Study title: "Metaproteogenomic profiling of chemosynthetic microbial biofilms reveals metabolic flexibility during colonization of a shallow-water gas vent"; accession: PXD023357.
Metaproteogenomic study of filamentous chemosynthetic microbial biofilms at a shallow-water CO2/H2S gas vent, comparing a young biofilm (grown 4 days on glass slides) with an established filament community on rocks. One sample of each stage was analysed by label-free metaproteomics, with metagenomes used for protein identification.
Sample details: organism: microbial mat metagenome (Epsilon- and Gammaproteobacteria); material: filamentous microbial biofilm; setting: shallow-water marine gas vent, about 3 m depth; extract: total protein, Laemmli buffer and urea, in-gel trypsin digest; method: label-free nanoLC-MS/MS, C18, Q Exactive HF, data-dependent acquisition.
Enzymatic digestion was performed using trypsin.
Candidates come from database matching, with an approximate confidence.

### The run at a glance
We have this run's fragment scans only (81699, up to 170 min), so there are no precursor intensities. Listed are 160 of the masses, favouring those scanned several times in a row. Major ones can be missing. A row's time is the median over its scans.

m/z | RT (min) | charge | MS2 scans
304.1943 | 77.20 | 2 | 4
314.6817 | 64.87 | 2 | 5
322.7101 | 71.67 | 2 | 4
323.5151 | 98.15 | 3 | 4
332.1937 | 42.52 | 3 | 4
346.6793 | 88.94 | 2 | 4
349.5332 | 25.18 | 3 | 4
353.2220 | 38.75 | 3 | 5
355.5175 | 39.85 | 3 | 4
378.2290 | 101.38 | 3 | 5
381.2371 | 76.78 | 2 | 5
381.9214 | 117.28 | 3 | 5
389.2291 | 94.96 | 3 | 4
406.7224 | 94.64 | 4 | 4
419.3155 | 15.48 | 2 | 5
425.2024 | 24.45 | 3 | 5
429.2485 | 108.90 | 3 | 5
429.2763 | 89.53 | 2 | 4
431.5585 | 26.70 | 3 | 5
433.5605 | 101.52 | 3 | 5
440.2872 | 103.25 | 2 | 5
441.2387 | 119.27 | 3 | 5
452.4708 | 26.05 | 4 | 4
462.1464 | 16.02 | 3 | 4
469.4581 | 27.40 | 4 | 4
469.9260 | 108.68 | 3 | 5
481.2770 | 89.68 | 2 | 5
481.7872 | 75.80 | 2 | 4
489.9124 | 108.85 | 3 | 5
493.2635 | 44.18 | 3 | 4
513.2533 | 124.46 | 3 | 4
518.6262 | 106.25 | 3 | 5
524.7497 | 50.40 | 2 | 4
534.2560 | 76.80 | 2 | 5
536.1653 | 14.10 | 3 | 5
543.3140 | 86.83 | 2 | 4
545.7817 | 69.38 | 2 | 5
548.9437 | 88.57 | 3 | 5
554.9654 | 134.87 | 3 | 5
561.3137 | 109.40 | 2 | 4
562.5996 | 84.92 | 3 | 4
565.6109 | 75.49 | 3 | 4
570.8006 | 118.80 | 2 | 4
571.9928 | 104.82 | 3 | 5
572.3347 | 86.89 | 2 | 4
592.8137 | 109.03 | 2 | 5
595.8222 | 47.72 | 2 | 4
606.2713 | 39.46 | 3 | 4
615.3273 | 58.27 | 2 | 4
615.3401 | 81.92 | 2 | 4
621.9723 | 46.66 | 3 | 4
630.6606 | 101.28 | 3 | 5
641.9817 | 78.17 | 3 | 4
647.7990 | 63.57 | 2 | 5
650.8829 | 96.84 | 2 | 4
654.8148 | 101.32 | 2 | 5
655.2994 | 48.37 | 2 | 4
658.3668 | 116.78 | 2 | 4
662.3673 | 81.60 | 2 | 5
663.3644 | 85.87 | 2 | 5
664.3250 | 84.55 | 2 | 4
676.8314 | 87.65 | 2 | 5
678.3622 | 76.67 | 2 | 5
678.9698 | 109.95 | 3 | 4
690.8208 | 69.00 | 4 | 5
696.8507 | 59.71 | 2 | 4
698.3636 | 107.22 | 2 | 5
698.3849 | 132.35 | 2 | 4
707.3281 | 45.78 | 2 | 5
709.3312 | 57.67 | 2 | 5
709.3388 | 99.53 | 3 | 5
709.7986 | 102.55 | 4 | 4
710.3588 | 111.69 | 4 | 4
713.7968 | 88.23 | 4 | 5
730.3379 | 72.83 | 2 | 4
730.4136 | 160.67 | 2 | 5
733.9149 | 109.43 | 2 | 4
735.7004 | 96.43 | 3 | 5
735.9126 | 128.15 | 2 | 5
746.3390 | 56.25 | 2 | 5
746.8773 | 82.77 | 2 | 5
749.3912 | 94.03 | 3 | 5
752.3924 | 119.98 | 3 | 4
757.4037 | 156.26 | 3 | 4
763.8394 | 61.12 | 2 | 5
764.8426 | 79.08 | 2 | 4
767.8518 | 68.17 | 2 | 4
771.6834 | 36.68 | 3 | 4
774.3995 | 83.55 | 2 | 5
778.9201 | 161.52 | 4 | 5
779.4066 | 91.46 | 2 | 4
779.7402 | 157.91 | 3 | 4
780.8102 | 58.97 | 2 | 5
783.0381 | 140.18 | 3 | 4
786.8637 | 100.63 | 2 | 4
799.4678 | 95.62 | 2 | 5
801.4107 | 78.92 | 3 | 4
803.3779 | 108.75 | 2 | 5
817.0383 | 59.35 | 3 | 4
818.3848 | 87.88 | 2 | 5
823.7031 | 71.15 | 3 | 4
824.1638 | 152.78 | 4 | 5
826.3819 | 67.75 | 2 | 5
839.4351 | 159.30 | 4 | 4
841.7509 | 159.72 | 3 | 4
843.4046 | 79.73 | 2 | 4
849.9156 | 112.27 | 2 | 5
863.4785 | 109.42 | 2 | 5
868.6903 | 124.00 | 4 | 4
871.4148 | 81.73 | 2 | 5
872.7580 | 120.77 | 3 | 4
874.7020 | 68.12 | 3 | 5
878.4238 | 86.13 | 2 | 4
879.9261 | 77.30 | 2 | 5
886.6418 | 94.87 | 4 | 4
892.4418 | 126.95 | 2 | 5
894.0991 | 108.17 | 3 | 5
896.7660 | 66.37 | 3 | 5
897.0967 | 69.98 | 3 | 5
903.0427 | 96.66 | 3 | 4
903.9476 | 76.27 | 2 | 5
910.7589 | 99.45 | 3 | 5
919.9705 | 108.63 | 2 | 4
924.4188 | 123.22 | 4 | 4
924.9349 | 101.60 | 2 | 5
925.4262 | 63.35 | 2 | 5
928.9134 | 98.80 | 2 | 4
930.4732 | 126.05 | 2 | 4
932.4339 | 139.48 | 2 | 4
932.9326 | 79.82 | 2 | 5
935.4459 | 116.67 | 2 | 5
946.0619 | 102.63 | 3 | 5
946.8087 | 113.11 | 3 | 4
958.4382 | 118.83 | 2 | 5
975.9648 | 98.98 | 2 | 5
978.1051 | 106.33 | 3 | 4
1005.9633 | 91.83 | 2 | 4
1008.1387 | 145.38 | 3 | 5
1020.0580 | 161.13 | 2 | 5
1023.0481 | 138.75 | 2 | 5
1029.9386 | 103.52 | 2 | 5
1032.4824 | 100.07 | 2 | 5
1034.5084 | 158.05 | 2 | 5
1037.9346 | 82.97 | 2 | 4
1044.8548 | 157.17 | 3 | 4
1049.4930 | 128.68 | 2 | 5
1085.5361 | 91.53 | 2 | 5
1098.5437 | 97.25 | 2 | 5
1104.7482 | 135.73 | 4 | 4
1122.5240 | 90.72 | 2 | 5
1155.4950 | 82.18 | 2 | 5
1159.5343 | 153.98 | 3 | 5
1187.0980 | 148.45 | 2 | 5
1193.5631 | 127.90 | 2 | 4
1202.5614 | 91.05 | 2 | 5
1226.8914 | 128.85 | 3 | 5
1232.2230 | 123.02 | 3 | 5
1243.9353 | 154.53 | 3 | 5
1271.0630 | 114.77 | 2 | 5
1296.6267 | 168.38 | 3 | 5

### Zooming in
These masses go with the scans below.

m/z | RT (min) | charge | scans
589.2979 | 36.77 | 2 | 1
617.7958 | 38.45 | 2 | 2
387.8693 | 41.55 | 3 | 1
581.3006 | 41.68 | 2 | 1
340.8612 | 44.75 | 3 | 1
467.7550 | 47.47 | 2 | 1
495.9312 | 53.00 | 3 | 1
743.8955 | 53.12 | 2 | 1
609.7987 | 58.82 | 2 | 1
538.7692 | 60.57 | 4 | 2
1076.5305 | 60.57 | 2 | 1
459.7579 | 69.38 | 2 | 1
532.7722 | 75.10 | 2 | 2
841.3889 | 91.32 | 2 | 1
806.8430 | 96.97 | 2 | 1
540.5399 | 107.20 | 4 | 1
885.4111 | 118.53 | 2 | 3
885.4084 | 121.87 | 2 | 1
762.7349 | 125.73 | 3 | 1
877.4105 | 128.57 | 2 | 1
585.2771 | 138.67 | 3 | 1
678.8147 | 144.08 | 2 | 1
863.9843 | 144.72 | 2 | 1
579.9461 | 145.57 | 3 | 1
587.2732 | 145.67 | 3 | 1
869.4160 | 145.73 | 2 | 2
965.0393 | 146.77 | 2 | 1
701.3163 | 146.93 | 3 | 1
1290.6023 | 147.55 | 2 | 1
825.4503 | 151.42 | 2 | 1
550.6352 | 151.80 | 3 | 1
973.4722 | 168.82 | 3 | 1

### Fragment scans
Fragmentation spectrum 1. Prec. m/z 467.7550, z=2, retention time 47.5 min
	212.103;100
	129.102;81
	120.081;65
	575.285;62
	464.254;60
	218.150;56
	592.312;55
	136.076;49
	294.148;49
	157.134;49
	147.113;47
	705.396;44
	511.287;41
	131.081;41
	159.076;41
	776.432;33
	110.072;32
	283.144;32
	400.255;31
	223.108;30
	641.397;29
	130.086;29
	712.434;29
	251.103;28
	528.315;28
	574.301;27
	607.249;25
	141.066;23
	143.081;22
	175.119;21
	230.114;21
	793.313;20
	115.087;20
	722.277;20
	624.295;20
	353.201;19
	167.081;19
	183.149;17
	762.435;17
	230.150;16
Marked peaks: 147.113 is y1 +K | 294.148 is y2 +M[Oxidation] | 464.254 is y4 +GI | 592.312 is y5 +Q | 705.396 is y6 +I | 353.201 is y6++ | 776.432 is y7 +A | 159.076 is b2 +AS | 230.114 is b3 +A | 129.102 is y1-H2O | 130.086 is y1-NH3 | 230.150 is y2-CH4SO | 400.255 is y4-CH4SO | 528.315 is y5-CH4SO | 575.285 is y5-NH3 | 641.397 is y6-CH4SO | 712.434 is y7-CH4SO | 141.066 is b2-H2O | 212.103 is b3-H2O | 131.081 is a2
Best hit: ASAIQGIM[Oxidation]K
Posterior probability: 0.99
Also possible: none found

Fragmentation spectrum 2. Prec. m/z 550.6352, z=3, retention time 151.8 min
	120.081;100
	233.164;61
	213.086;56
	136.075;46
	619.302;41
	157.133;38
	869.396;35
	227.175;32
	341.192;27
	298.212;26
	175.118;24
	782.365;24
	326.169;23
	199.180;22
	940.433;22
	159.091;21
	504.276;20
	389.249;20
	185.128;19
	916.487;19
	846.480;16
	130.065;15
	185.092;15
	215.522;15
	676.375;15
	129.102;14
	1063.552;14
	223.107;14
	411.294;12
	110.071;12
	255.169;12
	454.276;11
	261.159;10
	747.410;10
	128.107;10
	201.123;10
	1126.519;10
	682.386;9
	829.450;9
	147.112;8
Marked peaks: 175.118 is y1 +R | 389.249 is y3 +TI | 504.276 is y4 +D | 619.302 is y5 +D | 782.365 is y6 +Y | 869.396 is y7 +S | 940.433 is y8 +A | 1126.519 is y9 +W | 185.128 is b2 +AL | 298.212 is b3 +L | 411.294 is b4 +L | 157.133 is a2 | 136.075 is imm. Y | 159.091 is imm. W
Best hit: ALLLIWASYDDTIR
Posterior probability: 0.99
Also possible: none found

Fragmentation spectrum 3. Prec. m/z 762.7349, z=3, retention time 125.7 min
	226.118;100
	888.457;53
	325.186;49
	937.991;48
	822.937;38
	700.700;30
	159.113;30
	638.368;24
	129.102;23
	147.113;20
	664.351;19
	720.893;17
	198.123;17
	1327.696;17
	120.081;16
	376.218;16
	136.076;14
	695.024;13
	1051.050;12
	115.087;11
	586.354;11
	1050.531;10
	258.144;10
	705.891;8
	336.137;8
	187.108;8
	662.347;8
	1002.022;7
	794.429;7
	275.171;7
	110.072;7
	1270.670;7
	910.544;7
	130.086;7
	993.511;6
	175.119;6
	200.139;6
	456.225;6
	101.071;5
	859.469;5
Marked peaks: none
Best hit: unidentified

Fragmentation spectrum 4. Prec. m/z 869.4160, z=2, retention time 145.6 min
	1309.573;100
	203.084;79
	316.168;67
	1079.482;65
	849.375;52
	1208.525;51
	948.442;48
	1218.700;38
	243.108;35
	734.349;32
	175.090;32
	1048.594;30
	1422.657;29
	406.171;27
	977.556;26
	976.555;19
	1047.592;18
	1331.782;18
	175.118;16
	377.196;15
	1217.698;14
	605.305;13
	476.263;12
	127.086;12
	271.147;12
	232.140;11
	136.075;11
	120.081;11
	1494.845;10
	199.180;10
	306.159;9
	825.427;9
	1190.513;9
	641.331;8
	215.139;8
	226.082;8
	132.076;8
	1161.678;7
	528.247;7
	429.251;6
Marked peaks: 175.118 is y1 +R | 306.159 is y2 +M | 377.196 is y3 +A | 476.263 is y4 +V | 605.305 is y5 +E | 734.349 is y6 +E | 849.375 is y7 +D | 948.442 is y8 +V | 1079.482 is y9 +M | 1208.525 is y10 +E | 1309.573 is y11 +T | 1422.657 is y12 +L | 203.084 is b2 +AM | 316.168 is b3 +L | 429.251 is b4 +L | 1190.513 is y10-H2O | 641.331 is b6-H2O | 175.090 is a2 | 215.139 is internal LT
Best hit: AMLLTEMVDEEVAMR
Posterior probability: 0.99
Also possible: none found

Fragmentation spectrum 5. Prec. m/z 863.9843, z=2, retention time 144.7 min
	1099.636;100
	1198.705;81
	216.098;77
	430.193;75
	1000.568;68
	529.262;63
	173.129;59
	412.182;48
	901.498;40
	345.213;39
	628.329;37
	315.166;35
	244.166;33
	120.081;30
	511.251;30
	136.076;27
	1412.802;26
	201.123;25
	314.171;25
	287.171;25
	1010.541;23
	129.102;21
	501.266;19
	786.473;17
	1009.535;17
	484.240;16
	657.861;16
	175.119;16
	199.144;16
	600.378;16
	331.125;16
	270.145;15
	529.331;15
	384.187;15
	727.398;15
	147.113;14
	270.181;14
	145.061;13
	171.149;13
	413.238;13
Marked peaks: 147.113 is y1 +K | 244.166 is y2 +P | 345.213 is y3 +T | 529.331 is y5 +AL | 600.378 is y6 +A | 786.473 is y8 +SV | 901.498 is y9 +D | 1000.568 is y10 +V | 1099.636 is y11 +V | 1198.705 is y12 +V | 1412.802 is y14 +DV | 145.061 is b2 +SG | 216.098 is b3 +A | 315.166 is b4 +V | 430.193 is b5 +D | 529.262 is b6 +V | 628.329 is b7 +V | 727.398 is b8 +V | 129.102 is y1-H2O | 412.182 is b5-H2O | 511.251 is b6-H2O | 287.171 is a4 | 501.266 is a6 | 171.149 is internal VV-CO | 199.144 is internal VV | 314.171 is internal VDV | 413.238 is internal VDVV
Best hit: SGAVDVVVVDSVAALTPK
Posterior probability: 0.99
Also possible: none found

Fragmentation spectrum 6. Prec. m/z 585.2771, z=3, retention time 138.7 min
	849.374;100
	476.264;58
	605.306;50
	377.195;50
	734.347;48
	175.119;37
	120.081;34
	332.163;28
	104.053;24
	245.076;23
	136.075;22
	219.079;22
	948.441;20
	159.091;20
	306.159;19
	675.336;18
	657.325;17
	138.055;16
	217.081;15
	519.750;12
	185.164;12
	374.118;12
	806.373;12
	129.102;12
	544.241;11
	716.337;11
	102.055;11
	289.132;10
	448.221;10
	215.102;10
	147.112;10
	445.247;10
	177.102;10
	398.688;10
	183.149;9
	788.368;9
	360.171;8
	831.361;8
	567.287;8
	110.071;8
Against scan 4, the neutral mass is about 15.99 Da heavier. Recurring here: scan 4's y1, y2, y3, y4, y5, y6, y7 and y8. Shifted by that mass: scan 4's b2 to 219.079, b3 to 332.163, b4 to 445.247.
Marked peaks: 175.119 is y1 +R | 306.159 is y2 +M | 377.195 is y3 +A | 476.264 is y4 +V | 605.306 is y5 +E | 734.347 is y6 +E | 849.374 is y7 +D | 948.441 is y8 +V | 219.079 is b2 +AM[Oxidation] | 332.163 is b3 +L | 445.247 is b4 +L | 675.336 is b6 +TE | 806.373 is b7 +M | 289.132 is y2-NH3 | 360.171 is y3-NH3 | 716.337 is y6-H2O | 831.361 is y7-H2O | 657.325 is b6-H2O | 788.368 is b7-H2O | 215.102 is internal VD | 217.081 is internal DE-CO | 245.076 is internal DE | 374.118 is internal DEE | 102.055 is imm. E | 104.053 is imm. M
Best hit: AM[Oxidation]LLTEMVDEEVAMR
Posterior probability: 0.99
Also possible: none found

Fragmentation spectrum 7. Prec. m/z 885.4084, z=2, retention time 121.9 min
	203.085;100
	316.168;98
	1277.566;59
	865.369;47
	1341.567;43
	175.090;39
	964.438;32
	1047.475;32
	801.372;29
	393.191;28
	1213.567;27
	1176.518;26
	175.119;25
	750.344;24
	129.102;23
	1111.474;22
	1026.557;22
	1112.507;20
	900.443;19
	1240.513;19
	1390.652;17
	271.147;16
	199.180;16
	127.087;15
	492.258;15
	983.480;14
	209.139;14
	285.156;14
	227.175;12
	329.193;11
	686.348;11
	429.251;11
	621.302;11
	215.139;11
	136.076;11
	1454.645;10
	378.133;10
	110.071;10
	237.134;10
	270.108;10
Against scan 6, this peptide measures about 15.99 Da heavier. Shared peaks include scan 6's y1. Moved by the same mass: scan 6's y3 to 393.191, y4 to 492.258, y5 to 621.302, y6 to 750.344, y7 to 865.369.
Marked peaks: 175.119 is y1 +R | 393.191 is y3 +AM[Oxidation] | 492.258 is y4 +V | 621.302 is y5 +E | 750.344 is y6 +E | 865.369 is y7 +D | 964.438 is y8 +V | 1111.474 is y9 +M[Oxidation] | 1240.513 is y10 +E | 1341.567 is y11 +T | 1454.645 is y12 +L | 203.085 is b2 +AM | 316.168 is b3 +L | 429.251 is b4 +L | 329.193 is y3-CH4SO | 686.348 is y6-CH4SO | 801.372 is y7-CH4SO | 900.443 is y8-CH4SO | 1047.475 is y9-CH4SO | 1176.518 is y10-CH4SO | 1277.566 is y11-CH4SO | 1390.652 is y12-CH4SO | 175.090 is a2 | 199.180 is internal LL-CO | 215.139 is internal LT | 227.175 is internal LL | 378.133 is internal TEM[Oxidation]
Best hit: AMLLTEM[Oxidation]VDEEVAM[Oxidation]R
Posterior probability: 0.99
Also possible: none found

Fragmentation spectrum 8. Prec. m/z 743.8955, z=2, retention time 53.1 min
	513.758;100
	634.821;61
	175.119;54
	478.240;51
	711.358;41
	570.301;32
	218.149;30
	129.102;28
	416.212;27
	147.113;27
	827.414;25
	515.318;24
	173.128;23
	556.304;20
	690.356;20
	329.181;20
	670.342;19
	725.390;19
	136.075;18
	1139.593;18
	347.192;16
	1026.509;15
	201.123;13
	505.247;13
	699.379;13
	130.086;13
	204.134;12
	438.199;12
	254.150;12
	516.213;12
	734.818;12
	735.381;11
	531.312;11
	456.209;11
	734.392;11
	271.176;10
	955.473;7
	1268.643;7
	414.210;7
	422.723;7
Marked peaks: 147.113 is y1 +K | 218.149 is y2 +A | 347.192 is y3 +E | 531.312 is y5 +AL | 690.356 is b6 | 827.414 is b7 +H | 414.210 is b7++ | 955.473 is b8 +Q | 478.240 is b8++ | 1026.509 is b9 +A | 513.758 is b9++ | 1139.593 is b10 +L | 570.301 is b10++ | 1268.643 is b11 +E | 634.821 is b11++ | 670.342 is b12++ +A | 129.102 is y1-H2O | 130.086 is y1-NH3 | 201.123 is y2-NH3 | 329.181 is y3-H2O | 505.247 is b9-NH3++ | 734.392 is precursor-H2O++
Best hit: RFSEGLHQALEAK picked at isotope +1
Posterior probability: 0.50
Also possible: RFSEGLHQAIEAK picked at isotope +1, probability 0.50

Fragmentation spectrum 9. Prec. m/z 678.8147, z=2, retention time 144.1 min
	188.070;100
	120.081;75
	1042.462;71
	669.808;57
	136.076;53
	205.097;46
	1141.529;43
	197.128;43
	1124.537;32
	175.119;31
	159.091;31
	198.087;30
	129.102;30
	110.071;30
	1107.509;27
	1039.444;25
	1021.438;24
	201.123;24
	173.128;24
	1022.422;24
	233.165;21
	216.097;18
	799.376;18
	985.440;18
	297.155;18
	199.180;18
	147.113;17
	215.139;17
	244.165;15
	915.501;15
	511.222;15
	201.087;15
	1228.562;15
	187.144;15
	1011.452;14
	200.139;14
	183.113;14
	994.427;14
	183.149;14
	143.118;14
Marked peaks: 205.097 is y1 +W | 985.440 is y8 | 1042.462 is y9 +G | 1141.529 is y10 +V | 1228.562 is y11 +S | 216.097 is b2 +QS | 1039.444 is b10 | 198.087 is b2-H2O | 297.155 is b3-H2O | 1021.438 is b10-H2O | 1022.422 is b10-NH3 | 1011.452 is a10 | 669.808 is precursor-H2O++ | 159.091 is imm. W
Best hit: QSVGGEVLC[Carbamidomethyl]SIW and a sodium ion in place of a proton (+21.982 Da), position not fixed by the fragments
Posterior probability: 0.90
Also possible: none found

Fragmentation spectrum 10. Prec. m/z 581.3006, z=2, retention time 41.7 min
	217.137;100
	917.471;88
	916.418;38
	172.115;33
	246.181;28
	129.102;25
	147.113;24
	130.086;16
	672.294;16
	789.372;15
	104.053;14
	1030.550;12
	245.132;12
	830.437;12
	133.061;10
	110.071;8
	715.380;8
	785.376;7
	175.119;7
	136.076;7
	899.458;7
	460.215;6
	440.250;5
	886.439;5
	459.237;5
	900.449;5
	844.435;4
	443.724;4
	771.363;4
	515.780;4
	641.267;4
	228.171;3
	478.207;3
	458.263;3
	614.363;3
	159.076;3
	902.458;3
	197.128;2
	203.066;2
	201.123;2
Marked peaks: 147.113 is y1 +K | 246.181 is y2 +V | 458.263 is y4 +PD | 614.363 is y5 +R | 830.437 is y7 +SE | 917.471 is y8 +S | 459.237 is y8++ | 1030.550 is y9 +I | 515.780 is y9++ | 245.132 is b2 +MI | 916.418 is b8 | 129.102 is y1-H2O | 130.086 is y1-NH3 | 228.171 is y2-H2O | 440.250 is y4-H2O | 899.458 is y8-H2O | 900.449 is y8-NH3 | 217.137 is a2 | 201.123 is internal IS | 460.215 is internal SSER | 104.053 is imm. M
Best hit: MISSERPDVK
Posterior probability: 0.99
Also possible: none found

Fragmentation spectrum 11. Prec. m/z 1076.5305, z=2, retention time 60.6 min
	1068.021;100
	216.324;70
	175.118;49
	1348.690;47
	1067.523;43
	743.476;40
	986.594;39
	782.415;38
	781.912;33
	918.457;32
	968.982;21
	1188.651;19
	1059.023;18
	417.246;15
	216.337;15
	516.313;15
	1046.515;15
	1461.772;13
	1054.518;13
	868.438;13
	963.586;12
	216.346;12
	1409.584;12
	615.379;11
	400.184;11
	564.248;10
Marked peaks: 175.118 is y1 +R | 417.246 is y3 +LE | 516.313 is y4 +V | 615.379 is y5 +V | 743.476 is y6 +K | 986.594 is y8 +KD | 1188.651 is y10 +SD | 1348.690 is y11 +C[Carbamidomethyl] | 1461.772 is y12 +L | 781.912 is y13++ +T | 918.457 is y16++ +TGD | 968.982 is y17++ +T | 1409.584 is b13 | 400.184 is b4-H2O | 1067.523 is precursor-H2O++ | 1068.021 is precursor-NH3++ | 782.415 is y13++ 13C
Best hit: NTTTGDTLC[Carbamidomethyl]SDKDKVVLER
Posterior probability: 0.99
Also possible: none found

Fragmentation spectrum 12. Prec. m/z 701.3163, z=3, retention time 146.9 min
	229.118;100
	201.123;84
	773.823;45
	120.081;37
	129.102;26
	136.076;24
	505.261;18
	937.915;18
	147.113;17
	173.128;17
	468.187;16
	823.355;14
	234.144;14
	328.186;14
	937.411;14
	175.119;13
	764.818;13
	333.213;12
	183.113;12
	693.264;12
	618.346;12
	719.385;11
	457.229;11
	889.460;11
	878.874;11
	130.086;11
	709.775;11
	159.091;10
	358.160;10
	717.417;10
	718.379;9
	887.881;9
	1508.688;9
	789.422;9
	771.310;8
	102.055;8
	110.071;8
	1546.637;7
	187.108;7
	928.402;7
Marked peaks: 147.113 is y1 +K | 1546.637 is y14 | 773.823 is y14++ | 823.355 is y15++ +V | 887.881 is y16++ +E | 937.411 is y17++ +V | 229.118 is b2 +VE | 328.186 is b3 +V | 457.229 is b4 +E | 129.102 is y1-H2O | 130.086 is y1-NH3 | 764.818 is y14-H2O++ | 878.874 is y16-H2O++ | 928.402 is y17-H2O++ | 201.123 is a2 | 358.160 is internal EVE | 102.055 is imm. E | 136.076 is imm. Y | 937.915 is y17++ 13C
Best hit: VEVEVPEDYMGDVIGDVAK + a calcium ion in place of two protons (+37.947 Da) (site open)
Posterior probability: 0.40
Also possible: none found

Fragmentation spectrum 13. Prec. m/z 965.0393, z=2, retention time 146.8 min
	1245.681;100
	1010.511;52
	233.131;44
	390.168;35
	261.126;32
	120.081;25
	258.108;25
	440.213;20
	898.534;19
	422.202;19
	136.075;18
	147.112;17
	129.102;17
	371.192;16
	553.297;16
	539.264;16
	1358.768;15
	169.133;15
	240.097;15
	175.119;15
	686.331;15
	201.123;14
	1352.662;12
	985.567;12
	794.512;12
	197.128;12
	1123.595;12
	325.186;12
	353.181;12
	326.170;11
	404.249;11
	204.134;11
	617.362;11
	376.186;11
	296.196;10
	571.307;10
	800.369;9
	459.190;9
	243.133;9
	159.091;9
Marked peaks: 147.112 is y1 +K | 204.134 is y2 +G | 404.249 is y4 +LS | 617.362 is y7 +GGV | 898.534 is y10 +PLA | 985.567 is y11 +S | 1245.681 is y13 +PY | 1358.768 is y14 +L | 258.108 is b2 +EQ | 371.192 is b3 +I | 571.307 is b5 +SL | 129.102 is y1-H2O | 240.097 is b2-H2O | 353.181 is b3-H2O | 440.213 is b4-H2O | 553.297 is b5-H2O | 201.123 is internal IS | 136.075 is imm. Y
Best hit: EQISLLPYSPLAGGVLSGK
Posterior probability: 0.99
Also possible: none found

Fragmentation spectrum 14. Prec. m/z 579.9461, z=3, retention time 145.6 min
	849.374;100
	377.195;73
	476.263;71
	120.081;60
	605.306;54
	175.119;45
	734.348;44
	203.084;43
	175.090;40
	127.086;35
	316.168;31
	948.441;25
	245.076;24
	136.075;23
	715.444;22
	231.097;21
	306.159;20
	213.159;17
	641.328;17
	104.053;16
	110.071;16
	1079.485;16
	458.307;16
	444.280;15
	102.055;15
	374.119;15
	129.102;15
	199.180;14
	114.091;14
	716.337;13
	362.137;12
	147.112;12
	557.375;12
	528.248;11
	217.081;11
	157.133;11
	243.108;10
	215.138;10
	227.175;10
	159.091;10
Same neutral mass as scan 4, at another charge and at about the same time. The peaks in common include that scan's y2, y3, y4, y5, y6, y7, y8 and y9.
Marked peaks: 175.119 is y1 +R | 306.159 is y2 +M | 377.195 is y3 +A | 476.263 is y4 +V | 605.306 is y5 +E | 734.348 is y6 +E | 849.374 is y7 +D | 948.441 is y8 +V | 1079.485 is y9 +M | 203.084 is b2 +AM | 316.168 is b3 +L | 716.337 is y6-H2O | 641.328 is b6-H2O | 175.090 is a2 | 199.180 is internal LL-CO | 215.138 is internal LT | 217.081 is internal DE-CO | 227.175 is internal LL | 231.097 is internal TE | 245.076 is internal DE | 362.137 is internal TEM | 374.119 is internal DEE | 102.055 is imm. E | 104.053 is imm. M
Best hit: AMLLTEMVDEEVAMR
Posterior probability: 0.99
Also possible: none found

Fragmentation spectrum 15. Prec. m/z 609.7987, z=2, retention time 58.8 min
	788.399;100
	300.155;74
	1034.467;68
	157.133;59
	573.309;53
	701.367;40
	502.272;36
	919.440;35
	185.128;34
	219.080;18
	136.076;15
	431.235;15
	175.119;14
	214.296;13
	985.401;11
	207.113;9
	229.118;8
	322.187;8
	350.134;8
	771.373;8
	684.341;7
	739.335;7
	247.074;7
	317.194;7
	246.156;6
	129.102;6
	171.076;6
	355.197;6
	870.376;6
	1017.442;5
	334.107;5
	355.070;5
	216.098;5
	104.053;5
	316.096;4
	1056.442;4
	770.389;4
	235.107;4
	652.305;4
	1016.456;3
Marked peaks: 175.119 is y1 +R | 246.156 is y2 +A | 317.194 is y3 +A | 431.235 is y4 +N | 502.272 is y5 +A | 573.309 is y6 +A | 701.367 is y7 +Q | 788.399 is y8 +S | 919.440 is y9 +M | 1034.467 is y10 +D | 185.128 is b2 +AL | 300.155 is b3 +D | 684.341 is y7-NH3 | 770.389 is y8-H2O | 771.373 is y8-NH3 | 1016.456 is y10-H2O | 1017.442 is y10-NH3 | 157.133 is a2 | 216.098 is internal SQ | 219.080 is internal MS | 229.118 is internal LD | 247.074 is internal DM | 316.096 is internal DMS-H2O | 334.107 is internal DMS | 104.053 is imm. M
Best hit: ALDMSQAANAAR
Posterior probability: 0.99
Also possible: none found

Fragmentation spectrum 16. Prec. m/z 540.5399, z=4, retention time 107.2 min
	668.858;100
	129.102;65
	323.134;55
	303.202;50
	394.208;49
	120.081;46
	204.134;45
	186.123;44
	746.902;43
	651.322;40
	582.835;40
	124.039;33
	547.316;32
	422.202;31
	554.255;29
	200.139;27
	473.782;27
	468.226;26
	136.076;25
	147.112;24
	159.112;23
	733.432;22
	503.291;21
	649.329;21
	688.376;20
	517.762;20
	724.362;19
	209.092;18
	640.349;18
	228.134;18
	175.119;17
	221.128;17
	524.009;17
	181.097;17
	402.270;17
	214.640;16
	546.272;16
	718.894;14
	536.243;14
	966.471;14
Marked peaks: 147.112 is y1 +K | 204.134 is y2 +G | 303.202 is y3 +V | 402.270 is y4 +V | 733.432 is y7 +PPH | 473.782 is y9++ +GR | 547.316 is y10++ +F | 582.835 is y11++ +A | 640.349 is y12++ +D | 668.858 is y13++ +G | 746.902 is y15++ +GV | 554.255 is b5 | 724.362 is b7 +LG | 129.102 is y1-H2O | 186.123 is y2-H2O | 209.092 is b2-H2O | 323.134 is b3-H2O | 422.202 is b4-H2O | 536.243 is b5-H2O | 649.329 is b6-H2O | 200.139 is internal NL-CO | 228.134 is internal NL | 120.081 is imm. F
Best hit: EPNVNLGVGDAFGRPPHVVGK
Posterior probability: 0.99
Also possible: none found

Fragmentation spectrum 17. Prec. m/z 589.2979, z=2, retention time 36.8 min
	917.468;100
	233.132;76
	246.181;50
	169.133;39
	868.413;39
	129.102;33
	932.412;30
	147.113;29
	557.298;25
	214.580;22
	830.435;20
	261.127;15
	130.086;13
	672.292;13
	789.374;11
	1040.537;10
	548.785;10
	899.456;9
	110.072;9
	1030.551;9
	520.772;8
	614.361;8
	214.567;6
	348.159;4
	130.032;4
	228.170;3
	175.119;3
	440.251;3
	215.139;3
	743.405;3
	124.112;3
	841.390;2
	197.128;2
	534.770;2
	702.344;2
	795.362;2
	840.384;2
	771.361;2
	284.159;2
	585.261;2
Against scan 10, the neutral mass is about 15.99 Da heavier. The peaks in common include scan 10's y1, y2, y5, y7, y8 and y9. Moved by the same mass: that scan's b2 to 261.127, b8 to 932.412.
Marked peaks: 147.113 is y1 +K | 246.181 is y2 +V | 614.361 is y5 +RPD | 743.405 is y6 +E | 830.435 is y7 +S | 917.468 is y8 +S | 1030.551 is y9 +I | 261.127 is b2 +M[Oxidation]I | 348.159 is b3 +S | 932.412 is b8 | 129.102 is y1-H2O | 130.086 is y1-NH3 | 228.170 is y2-H2O | 440.251 is y4-H2O | 899.456 is y8-H2O | 197.128 is b2-CH4SO | 284.159 is b3-CH4SO | 868.413 is b8-CH4SO | 233.132 is a2 | 557.298 is precursor-CH4SO++
Best hit: M[Oxidation]ISSERPDVK
Posterior probability: 0.99
Also possible: none found

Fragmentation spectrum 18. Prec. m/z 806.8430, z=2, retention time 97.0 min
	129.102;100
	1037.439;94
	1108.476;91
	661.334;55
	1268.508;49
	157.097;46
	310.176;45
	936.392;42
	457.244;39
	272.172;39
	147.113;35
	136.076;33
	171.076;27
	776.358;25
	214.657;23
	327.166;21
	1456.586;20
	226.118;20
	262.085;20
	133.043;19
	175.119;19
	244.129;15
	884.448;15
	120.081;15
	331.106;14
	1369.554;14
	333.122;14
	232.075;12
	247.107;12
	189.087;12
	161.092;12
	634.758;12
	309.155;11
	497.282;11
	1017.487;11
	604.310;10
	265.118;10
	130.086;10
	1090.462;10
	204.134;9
Marked peaks: 147.113 is y1 +K | 310.176 is y2 +Y | 457.244 is y3 +F | 604.310 is y4 +F | 661.334 is y5 +G | 776.358 is y6 +D | 936.392 is y7 +C[Carbamidomethyl] | 1037.439 is y8 +T | 1108.476 is y9 +A | 1268.508 is y10 +C[Carbamidomethyl] | 634.758 is y10++ | 1369.554 is y11 +T | 1456.586 is y12 +S | 157.097 is b2 +GV | 244.129 is b3 +S | 130.086 is y1-NH3 | 1090.462 is y9-H2O | 226.118 is b3-H2O | 327.166 is b4-H2O | 129.102 is a2 | 161.092 is internal ST-CO | 171.076 is internal ST-H2O | 189.087 is internal ST | 232.075 is internal C[Carbamidomethyl]A | 262.085 is internal TC[Carbamidomethyl] | 333.122 is internal TC[Carbamidomethyl]A | 120.081 is imm. F | 133.043 is imm. C(cam) | 136.076 is imm. Y
Best hit: GVSTC[Carbamidomethyl]ATC[Carbamidomethyl]DGFFYK
Posterior probability: 0.99
Also possible: none found

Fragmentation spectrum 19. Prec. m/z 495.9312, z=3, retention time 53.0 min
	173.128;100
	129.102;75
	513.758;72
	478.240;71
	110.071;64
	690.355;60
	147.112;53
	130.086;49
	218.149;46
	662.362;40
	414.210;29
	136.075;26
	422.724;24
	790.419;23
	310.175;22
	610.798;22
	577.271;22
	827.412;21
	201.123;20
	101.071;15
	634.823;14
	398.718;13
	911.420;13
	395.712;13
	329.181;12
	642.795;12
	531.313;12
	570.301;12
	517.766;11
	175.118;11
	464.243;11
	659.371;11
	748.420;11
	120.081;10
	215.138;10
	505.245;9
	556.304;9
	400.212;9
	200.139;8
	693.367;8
Marked peaks: 147.112 is y1 +K | 218.149 is y2 +A | 531.313 is y5 +AIE | 659.371 is y6 +Q | 398.718 is y7++ +H | 577.271 is b5 | 690.355 is b6 +L | 827.412 is b7 +H | 414.210 is b7++ | 478.240 is b8++ +Q | 513.758 is b9++ +A | 570.301 is b10++ +I | 634.823 is b11++ +E | 129.102 is y1-H2O | 130.086 is y1-NH3 | 200.139 is y2-H2O | 201.123 is y2-NH3 | 329.181 is y3-H2O | 505.245 is b9-NH3++ | 662.362 is a6 | 101.071 is imm. Q | 110.071 is imm. H | 120.081 is imm. F
Best hit: RFSEGLHQAIEAK
Posterior probability: 0.80
Also possible: RFSEGLHQALEAK, probability 0.15

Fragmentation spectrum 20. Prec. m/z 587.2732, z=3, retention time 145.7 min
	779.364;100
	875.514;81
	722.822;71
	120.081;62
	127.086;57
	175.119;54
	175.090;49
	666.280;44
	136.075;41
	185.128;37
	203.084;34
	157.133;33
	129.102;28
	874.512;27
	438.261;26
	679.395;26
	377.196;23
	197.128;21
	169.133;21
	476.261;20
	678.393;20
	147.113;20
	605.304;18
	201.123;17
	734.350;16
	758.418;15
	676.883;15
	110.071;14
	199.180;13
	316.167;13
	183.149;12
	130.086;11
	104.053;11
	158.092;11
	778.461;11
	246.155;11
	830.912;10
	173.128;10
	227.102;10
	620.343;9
Compared with scan 4, this peptide measures about 21.98 Da heavier. The peaks in common include that scan's b2, b3, y1, y3, y4, y5 and y6.
Marked peaks: 175.119 is y1 +R | 377.196 is y3 +AM | 476.261 is y4 +V | 605.304 is y5 +E | 734.350 is y6 +E | 666.280 is y11++ | 722.822 is y12++ +L | 779.364 is y13++ +L | 203.084 is b2 +AM | 316.167 is b3 +L | 158.092 is y1-NH3 | 175.090 is a2 | 104.053 is imm. M
Best hit: AMLLTEMVDEEVAMR with a sodium ion in place of a proton (+21.982 Da); the site is not settled
Posterior probability: 0.90
Also possible: none found

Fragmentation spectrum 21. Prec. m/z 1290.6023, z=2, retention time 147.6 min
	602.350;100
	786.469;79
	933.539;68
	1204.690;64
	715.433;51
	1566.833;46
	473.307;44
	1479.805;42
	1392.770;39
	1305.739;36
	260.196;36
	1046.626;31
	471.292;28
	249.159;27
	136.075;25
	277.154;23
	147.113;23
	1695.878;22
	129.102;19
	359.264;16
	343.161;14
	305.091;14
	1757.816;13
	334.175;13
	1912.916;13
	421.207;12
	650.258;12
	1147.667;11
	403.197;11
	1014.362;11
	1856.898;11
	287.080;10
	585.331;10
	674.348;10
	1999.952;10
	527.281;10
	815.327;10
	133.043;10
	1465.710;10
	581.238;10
Marked peaks: 147.113 is y1 +K | 260.196 is y2 +L | 359.264 is y3 +V | 473.307 is y4 +N | 602.350 is y5 +E | 715.433 is y6 +I | 786.469 is y7 +A | 933.539 is y8 +F | 1046.626 is y9 +L | 1147.667 is y10 +T | 1204.690 is y11 +G | 1305.739 is y12 +T | 1392.770 is y13 +S | 1479.805 is y14 +S | 1566.833 is y15 +S | 1695.878 is y16 +E | 1912.916 is y18 +GC[Carbamidomethyl] | 1999.952 is y19 +S | 277.154 is b2 +YL | 334.175 is b3 +G | 421.207 is b4 +S | 581.238 is b5 +C[Carbamidomethyl] | 1014.362 is b9 | 129.102 is y1-H2O | 403.197 is b4-H2O | 650.258 is b6-H2O | 249.159 is a2 | 287.080 is internal GSC[Carbamidomethyl]-H2O | 305.091 is internal GSC[Carbamidomethyl] | 343.161 is internal ENV | 133.043 is imm. C(cam) | 136.075 is imm. Y
Best hit: YLGSC[Carbamidomethyl]SGC[Carbamidomethyl]ESSSTGTLFAIENVLK
Posterior probability: 0.99
Also possible: none found

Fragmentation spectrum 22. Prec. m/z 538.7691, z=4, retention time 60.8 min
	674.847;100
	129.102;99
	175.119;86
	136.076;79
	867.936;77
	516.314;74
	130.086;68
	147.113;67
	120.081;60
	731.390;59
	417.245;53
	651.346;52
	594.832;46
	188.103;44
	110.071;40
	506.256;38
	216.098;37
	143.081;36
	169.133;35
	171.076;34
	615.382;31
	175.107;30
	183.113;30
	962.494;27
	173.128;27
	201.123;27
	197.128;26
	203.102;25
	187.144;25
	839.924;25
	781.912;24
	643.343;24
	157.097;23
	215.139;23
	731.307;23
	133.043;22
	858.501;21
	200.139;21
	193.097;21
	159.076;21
Same neutral mass as scan 11, at another charge and at about the same time. Recurring here: scan 11's y1, y3, y4, y5 and y13++.
Marked peaks: 175.119 is y1 +R | 417.245 is y3 +LE | 516.314 is y4 +V | 615.382 is y5 +V | 858.501 is y7 +DK | 594.832 is y10++ +SDK | 674.847 is y11++ +C[Carbamidomethyl] | 731.390 is y12++ +L | 781.912 is y13++ +T | 867.936 is y15++ +GD | 216.098 is b2 +NT | 188.103 is a2 | 133.043 is imm. C(cam)
Best hit: NTTTGDTLC[Carbamidomethyl]SDKDKVVLER
Posterior probability: 0.99
Also possible: none found

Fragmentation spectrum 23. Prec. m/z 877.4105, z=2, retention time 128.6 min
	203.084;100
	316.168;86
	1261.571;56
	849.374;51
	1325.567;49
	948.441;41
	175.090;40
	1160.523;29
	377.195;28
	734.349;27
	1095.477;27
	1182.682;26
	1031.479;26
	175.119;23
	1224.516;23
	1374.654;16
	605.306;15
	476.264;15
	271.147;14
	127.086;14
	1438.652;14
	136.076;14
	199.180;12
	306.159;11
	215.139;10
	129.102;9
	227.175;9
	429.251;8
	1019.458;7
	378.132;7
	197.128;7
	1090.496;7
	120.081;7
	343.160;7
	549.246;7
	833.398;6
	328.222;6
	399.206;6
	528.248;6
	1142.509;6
Same neutral mass as scan 6, at another charge, but 10 min earlier. A modification may sit on another residue here, which would move the fragments between the two sites. The peaks in common include scan 6's y1, y2, y3, y4, y5, y6, y7 and y8.
Marked peaks: 175.119 is y1 +R | 306.159 is y2 +M | 377.195 is y3 +A | 476.264 is y4 +V | 605.306 is y5 +E | 734.349 is y6 +E | 849.374 is y7 +D | 948.441 is y8 +V | 1095.477 is y9 +M[Oxidation] | 1224.516 is y10 +E | 1325.567 is y11 +T | 1438.652 is y12 +L | 203.084 is b2 +AM | 316.168 is b3 +L | 429.251 is b4 +L | 1031.479 is y9-CH4SO | 1160.523 is y10-CH4SO | 1261.571 is y11-CH4SO | 1374.654 is y12-CH4SO | 175.090 is a2 | 197.128 is internal LT-H2O | 199.180 is internal LL-CO | 215.139 is internal LT | 227.175 is internal LL | 328.222 is internal LLT | 378.132 is internal TEM[Oxidation]
Best hit: AMLLTEM[Oxidation]VDEEVAMR
Posterior probability: 0.99
Also possible: none found

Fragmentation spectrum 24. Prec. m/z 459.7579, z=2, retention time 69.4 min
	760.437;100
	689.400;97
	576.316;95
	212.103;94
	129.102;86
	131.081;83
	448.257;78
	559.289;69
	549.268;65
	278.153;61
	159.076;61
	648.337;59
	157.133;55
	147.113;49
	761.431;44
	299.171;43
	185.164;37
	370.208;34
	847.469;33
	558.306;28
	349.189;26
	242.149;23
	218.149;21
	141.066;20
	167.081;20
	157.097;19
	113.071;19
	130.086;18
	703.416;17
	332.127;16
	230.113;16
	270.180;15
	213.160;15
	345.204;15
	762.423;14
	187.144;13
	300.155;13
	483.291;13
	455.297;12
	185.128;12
Against scan 1, this peptide measures about 15.99 Da lighter. Shared peaks include scan 1's b2, b3 and y1. Moved by the same mass, divided by the ion's charge: that scan's y2 to 278.153, y4 to 448.257, y5 to 576.316, y6 to 689.400, y6++ to 345.204.
Marked peaks: 147.113 is y1 +K | 278.153 is y2 +M | 448.257 is y4 +GI | 576.316 is y5 +Q | 689.400 is y6 +I | 345.204 is y6++ | 760.437 is y7 +A | 847.469 is y8 +S | 159.076 is b2 +AS | 230.113 is b3 +A | 129.102 is y1-H2O | 130.086 is y1-NH3 | 559.289 is y5-NH3 | 141.066 is b2-H2O | 212.103 is b3-H2O | 131.081 is a2 | 157.133 is internal AI-CO | 185.128 is internal AI | 242.149 is internal IQ | 299.171 is internal IQG | 370.208 is internal AIQG
Best hit: ASAIQGIMK
Posterior probability: 0.99
Also possible: none found

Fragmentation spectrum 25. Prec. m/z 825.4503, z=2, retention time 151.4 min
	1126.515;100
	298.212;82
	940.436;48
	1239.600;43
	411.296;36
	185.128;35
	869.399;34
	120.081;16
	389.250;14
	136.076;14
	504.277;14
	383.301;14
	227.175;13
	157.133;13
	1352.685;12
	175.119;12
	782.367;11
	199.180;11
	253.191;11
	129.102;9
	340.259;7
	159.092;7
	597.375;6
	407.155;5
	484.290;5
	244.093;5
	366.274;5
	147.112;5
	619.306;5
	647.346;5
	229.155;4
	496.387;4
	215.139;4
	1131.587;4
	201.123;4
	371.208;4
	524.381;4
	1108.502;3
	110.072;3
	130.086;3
Same neutral mass as scan 2, in a different charge state and at about the same time. The peaks in common include that scan's y1, y3, y4, y5, y6, y7, y8 and y9.
Marked peaks: 175.119 is y1 +R | 389.250 is y3 +TI | 504.277 is y4 +D | 619.306 is y5 +D | 782.367 is y6 +Y | 869.399 is y7 +S | 940.436 is y8 +A | 1126.515 is y9 +W | 1239.600 is y10 +I | 1352.685 is y11 +L | 185.128 is b2 +AL | 298.212 is b3 +L | 411.296 is b4 +L | 524.381 is b5 +I | 1108.502 is y9-H2O | 157.133 is a2 | 383.301 is a4 | 496.387 is a5 | 199.180 is internal LL-CO | 215.139 is internal TI | 227.175 is internal LL | 340.259 is internal LLL | 371.208 is internal IWA | 484.290 is internal LIWA | 136.076 is imm. Y | 159.092 is imm. W
Best hit: ALLLIWASYDDTIR
Posterior probability: 0.99
Also possible: none found

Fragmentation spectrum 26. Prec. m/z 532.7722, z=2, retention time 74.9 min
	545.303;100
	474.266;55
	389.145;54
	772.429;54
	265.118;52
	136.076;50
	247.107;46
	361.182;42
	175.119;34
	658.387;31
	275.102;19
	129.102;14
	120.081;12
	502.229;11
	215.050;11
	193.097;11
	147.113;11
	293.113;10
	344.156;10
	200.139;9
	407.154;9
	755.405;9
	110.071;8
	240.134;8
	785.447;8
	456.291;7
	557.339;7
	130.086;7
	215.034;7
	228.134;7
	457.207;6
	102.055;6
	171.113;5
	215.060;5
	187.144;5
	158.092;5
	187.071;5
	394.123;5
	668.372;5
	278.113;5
Marked peaks: 175.119 is y1 +R | 361.182 is y3 +GE | 474.266 is y4 +L | 545.303 is y5 +A | 658.387 is y6 +L | 772.429 is y7 +N | 293.113 is b2 +EY | 407.154 is b3 +N | 158.092 is y1-NH3 | 344.156 is y3-NH3 | 755.405 is y7-NH3 | 275.102 is b2-H2O | 389.145 is b3-H2O | 502.229 is b4-H2O | 102.055 is a1 | 265.118 is a2 | 171.113 is internal LG | 187.071 is internal GE | 200.139 is internal NL-CO | 228.134 is internal NL | 278.113 is internal YN | 136.076 is imm. Y
Best hit: EYNLALGER
Posterior probability: 0.99
Also possible: none found

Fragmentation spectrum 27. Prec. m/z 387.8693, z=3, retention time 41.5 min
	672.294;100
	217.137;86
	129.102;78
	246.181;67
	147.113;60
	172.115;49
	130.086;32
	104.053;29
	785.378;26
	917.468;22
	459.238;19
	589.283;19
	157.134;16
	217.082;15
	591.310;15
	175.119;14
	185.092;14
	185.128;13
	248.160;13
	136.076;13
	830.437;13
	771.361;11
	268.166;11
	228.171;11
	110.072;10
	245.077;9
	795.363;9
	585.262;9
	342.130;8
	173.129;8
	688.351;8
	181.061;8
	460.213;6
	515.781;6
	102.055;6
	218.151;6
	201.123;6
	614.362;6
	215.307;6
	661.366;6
Same neutral mass as scan 10, in a different charge state and at about the same time. Shared peaks include that scan's y1, y2, y5, y7, y8, y8++ and y9++.
Marked peaks: 147.113 is y1 +K | 246.181 is y2 +V | 614.362 is y5 +RPD | 830.437 is y7 +SE | 917.468 is y8 +S | 459.238 is y8++ | 515.781 is y9++ +I | 129.102 is y1-H2O | 130.086 is y1-NH3 | 228.171 is y2-H2O | 217.137 is a2 | 460.213 is internal SSER | 102.055 is imm. E | 104.053 is imm. M
Best hit: MISSERPDVK
Posterior probability: 0.99
Also possible: none found

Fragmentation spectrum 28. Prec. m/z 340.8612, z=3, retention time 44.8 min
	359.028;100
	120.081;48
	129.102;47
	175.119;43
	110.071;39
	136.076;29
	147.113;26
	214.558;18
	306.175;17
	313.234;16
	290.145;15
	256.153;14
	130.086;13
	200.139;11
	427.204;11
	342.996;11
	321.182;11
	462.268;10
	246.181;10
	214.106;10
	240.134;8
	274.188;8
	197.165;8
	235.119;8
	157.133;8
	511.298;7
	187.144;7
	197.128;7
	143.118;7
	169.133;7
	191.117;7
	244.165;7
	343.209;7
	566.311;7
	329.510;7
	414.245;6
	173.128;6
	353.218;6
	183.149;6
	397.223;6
Marked peaks: 175.119 is y1 +R | 290.145 is y2 +D | 427.204 is y3 +H | 214.106 is y3++ | 397.223 is y6++ +RPL | 200.139 is a2 | 110.071 is imm. H
Best hit: NIRPLHDR
Posterior probability: 0.45
Also possible: NLRPLHDR, probability 0.45

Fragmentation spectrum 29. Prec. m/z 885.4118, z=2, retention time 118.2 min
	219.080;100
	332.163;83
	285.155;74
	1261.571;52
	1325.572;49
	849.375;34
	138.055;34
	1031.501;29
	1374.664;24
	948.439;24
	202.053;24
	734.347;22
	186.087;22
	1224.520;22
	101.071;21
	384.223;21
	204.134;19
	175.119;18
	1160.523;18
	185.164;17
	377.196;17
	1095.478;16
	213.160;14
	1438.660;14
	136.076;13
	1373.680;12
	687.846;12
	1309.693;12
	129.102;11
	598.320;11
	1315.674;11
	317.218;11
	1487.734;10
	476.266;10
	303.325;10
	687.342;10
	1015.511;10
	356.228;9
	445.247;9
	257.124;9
Relative to scan 6, this peptide measures about 16.00 Da heavier. Recurring here: that scan's b3, b4, y1, y3, y4, y6, y7 and y8.
Marked peaks: 175.119 is y1 +R | 377.196 is y3 +AM | 476.266 is y4 +V | 734.347 is y6 +EE | 849.375 is y7 +D | 948.439 is y8 +V | 1095.478 is y9 +M[Oxidation] | 1224.520 is y10 +E | 1325.572 is y11 +T | 1438.660 is y12 +L | 219.080 is b2 +AM[Oxidation] | 332.163 is b3 +L | 445.247 is b4 +L | 1160.523 is y10-CH4SO | 1261.571 is y11-CH4SO | 1374.664 is y12-CH4SO | 1487.734 is y13-CH4SO
Best hit: AM[Oxidation]LLTEM[Oxidation]VDEEVAMR
Posterior probability: 0.99
Also possible: none found

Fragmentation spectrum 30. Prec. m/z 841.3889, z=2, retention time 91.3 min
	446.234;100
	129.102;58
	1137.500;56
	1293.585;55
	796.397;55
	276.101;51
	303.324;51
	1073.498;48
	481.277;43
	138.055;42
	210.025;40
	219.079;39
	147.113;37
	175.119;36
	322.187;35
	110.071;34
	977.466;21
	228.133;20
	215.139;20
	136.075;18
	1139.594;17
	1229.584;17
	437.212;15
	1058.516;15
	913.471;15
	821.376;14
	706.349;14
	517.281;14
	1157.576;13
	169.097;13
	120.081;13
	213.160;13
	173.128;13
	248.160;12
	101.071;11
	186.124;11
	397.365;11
Marked peaks: 175.119 is y1 +R | 446.234 is y4 +PSS | 706.349 is y6 +M[Oxidation]I | 821.376 is y7 +D | 977.466 is y9 +GV | 1137.500 is y10 +C[Carbamidomethyl] | 1293.585 is y12 +GV | 219.079 is b2 +AM[Oxidation] | 276.101 is b3 +G | 913.471 is y9-CH4SO | 1073.498 is y10-CH4SO | 1229.584 is y12-CH4SO | 481.277 is b6-CH4SO | 228.133 is internal GLG
Best hit: AM[Oxidation]GLGVC[Carbamidomethyl]GVDM[Oxidation]IPSSR
Posterior probability: 0.98
Also possible: none found

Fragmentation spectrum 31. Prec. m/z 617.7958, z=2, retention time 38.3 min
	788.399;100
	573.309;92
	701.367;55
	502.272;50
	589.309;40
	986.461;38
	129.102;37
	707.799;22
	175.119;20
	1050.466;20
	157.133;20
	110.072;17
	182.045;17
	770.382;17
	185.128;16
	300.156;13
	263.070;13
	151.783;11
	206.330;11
Against scan 15, this peptide measures about 15.99 Da heavier. Recurring here: scan 15's b2, b3, y1, y5, y6, y7 and y8. Moved by the same mass: that scan's y10 to 1050.466.
Marked peaks: 175.119 is y1 +R | 502.272 is y5 | 573.309 is y6 +A | 701.367 is y7 +Q | 788.399 is y8 +S | 1050.466 is y10 +DM[Oxidation] | 185.128 is b2 +AL | 300.156 is b3 +D | 770.382 is y8-H2O | 986.461 is y10-CH4SO | 157.133 is a2 | 263.070 is internal DM[Oxidation]
Best hit: ALDM[Oxidation]SQAANAAR
Posterior probability: 0.99
Also possible: none found

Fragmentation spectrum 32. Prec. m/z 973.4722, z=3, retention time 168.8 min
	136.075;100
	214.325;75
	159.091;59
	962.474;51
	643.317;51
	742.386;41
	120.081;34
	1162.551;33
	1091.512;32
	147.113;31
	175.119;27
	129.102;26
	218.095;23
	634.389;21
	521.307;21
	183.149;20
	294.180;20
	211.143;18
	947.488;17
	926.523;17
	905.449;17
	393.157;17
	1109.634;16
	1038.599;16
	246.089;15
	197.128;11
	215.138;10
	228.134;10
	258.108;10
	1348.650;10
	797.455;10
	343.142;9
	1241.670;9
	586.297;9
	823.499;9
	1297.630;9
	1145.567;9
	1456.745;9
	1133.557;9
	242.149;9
Marked peaks: 147.113 is y1 +K | 294.180 is y2 +F | 521.307 is y5 +GGI | 634.389 is y6 +L | 797.455 is y7 +Y | 1038.599 is y9 +LQ | 1109.634 is y10 +A | 1456.745 is y13 +SEM | 246.089 is b2 +NM | 393.157 is b3 +F | 129.102 is y1-H2O | 218.095 is a2 | 228.134 is internal LGG | 120.081 is imm. F | 136.075 is imm. Y
Best hit: NMFYKEGEYANLSEMALQYLGGIFK picked at isotope +2
Posterior probability: 0.90
Also possible: none found

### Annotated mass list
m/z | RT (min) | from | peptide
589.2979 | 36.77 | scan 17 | M[Oxidation]ISSERPDVK
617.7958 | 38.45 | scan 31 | ALDM[Oxidation]SQAANAAR
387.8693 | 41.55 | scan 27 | MISSERPDVK
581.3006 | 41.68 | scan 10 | MISSERPDVK
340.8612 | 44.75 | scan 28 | NIRPLHDR (I or L uncertain)
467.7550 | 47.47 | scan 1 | ASAIQGIM[Oxidation]K
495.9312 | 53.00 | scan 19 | RFSEGLHQAIEAK (I or L uncertain)
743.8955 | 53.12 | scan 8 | RFSEGLHQALEAK picked at isotope +1 (I or L uncertain)
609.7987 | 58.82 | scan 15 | ALDMSQAANAAR
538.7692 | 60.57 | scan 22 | NTTTGDTLC[Carbamidomethyl]SDKDKVVLER
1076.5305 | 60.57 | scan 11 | NTTTGDTLC[Carbamidomethyl]SDKDKVVLER
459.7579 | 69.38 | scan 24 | ASAIQGIMK
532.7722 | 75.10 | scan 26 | EYNLALGER
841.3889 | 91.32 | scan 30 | AM[Oxidation]GLGVC[Carbamidomethyl]GVDM[Oxidation]IPSSR
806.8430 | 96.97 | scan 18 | GVSTC[Carbamidomethyl]ATC[Carbamidomethyl]DGFFYK
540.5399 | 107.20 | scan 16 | EPNVNLGVGDAFGRPPHVVGK
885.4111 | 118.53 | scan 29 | AM[Oxidation]LLTEM[Oxidation]VDEEVAMR
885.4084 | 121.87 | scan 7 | AMLLTEM[Oxidation]VDEEVAM[Oxidation]R
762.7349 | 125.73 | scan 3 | unlabelled
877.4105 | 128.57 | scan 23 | AMLLTEM[Oxidation]VDEEVAMR
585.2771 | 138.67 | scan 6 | AM[Oxidation]LLTEMVDEEVAMR
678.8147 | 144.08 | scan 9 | QSVGGEVLC[Carbamidomethyl]SIW and a sodium ion in place of a proton (+21.982 Da), position not fixed by the fragments
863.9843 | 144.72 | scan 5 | SGAVDVVVVDSVAALTPK
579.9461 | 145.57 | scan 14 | AMLLTEMVDEEVAMR
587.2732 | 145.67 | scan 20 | AMLLTEMVDEEVAMR with a sodium ion in place of a proton (+21.982 Da) (unlocalised)
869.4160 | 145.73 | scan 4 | AMLLTEMVDEEVAMR
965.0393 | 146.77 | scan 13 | EQISLLPYSPLAGGVLSGK
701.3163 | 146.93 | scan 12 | VEVEVPEDYMGDVIGDVAK with a calcium ion in place of two protons (+37.947 Da) (unlocalised) (only a guess)
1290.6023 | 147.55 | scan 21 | YLGSC[Carbamidomethyl]SGC[Carbamidomethyl]ESSSTGTLFAIENVLK
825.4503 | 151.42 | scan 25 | ALLLIWASYDDTIR
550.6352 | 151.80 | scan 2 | ALLLIWASYDDTIR
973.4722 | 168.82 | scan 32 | NMFYKEGEYANLSEMALQYLGGIFK picked at isotope +2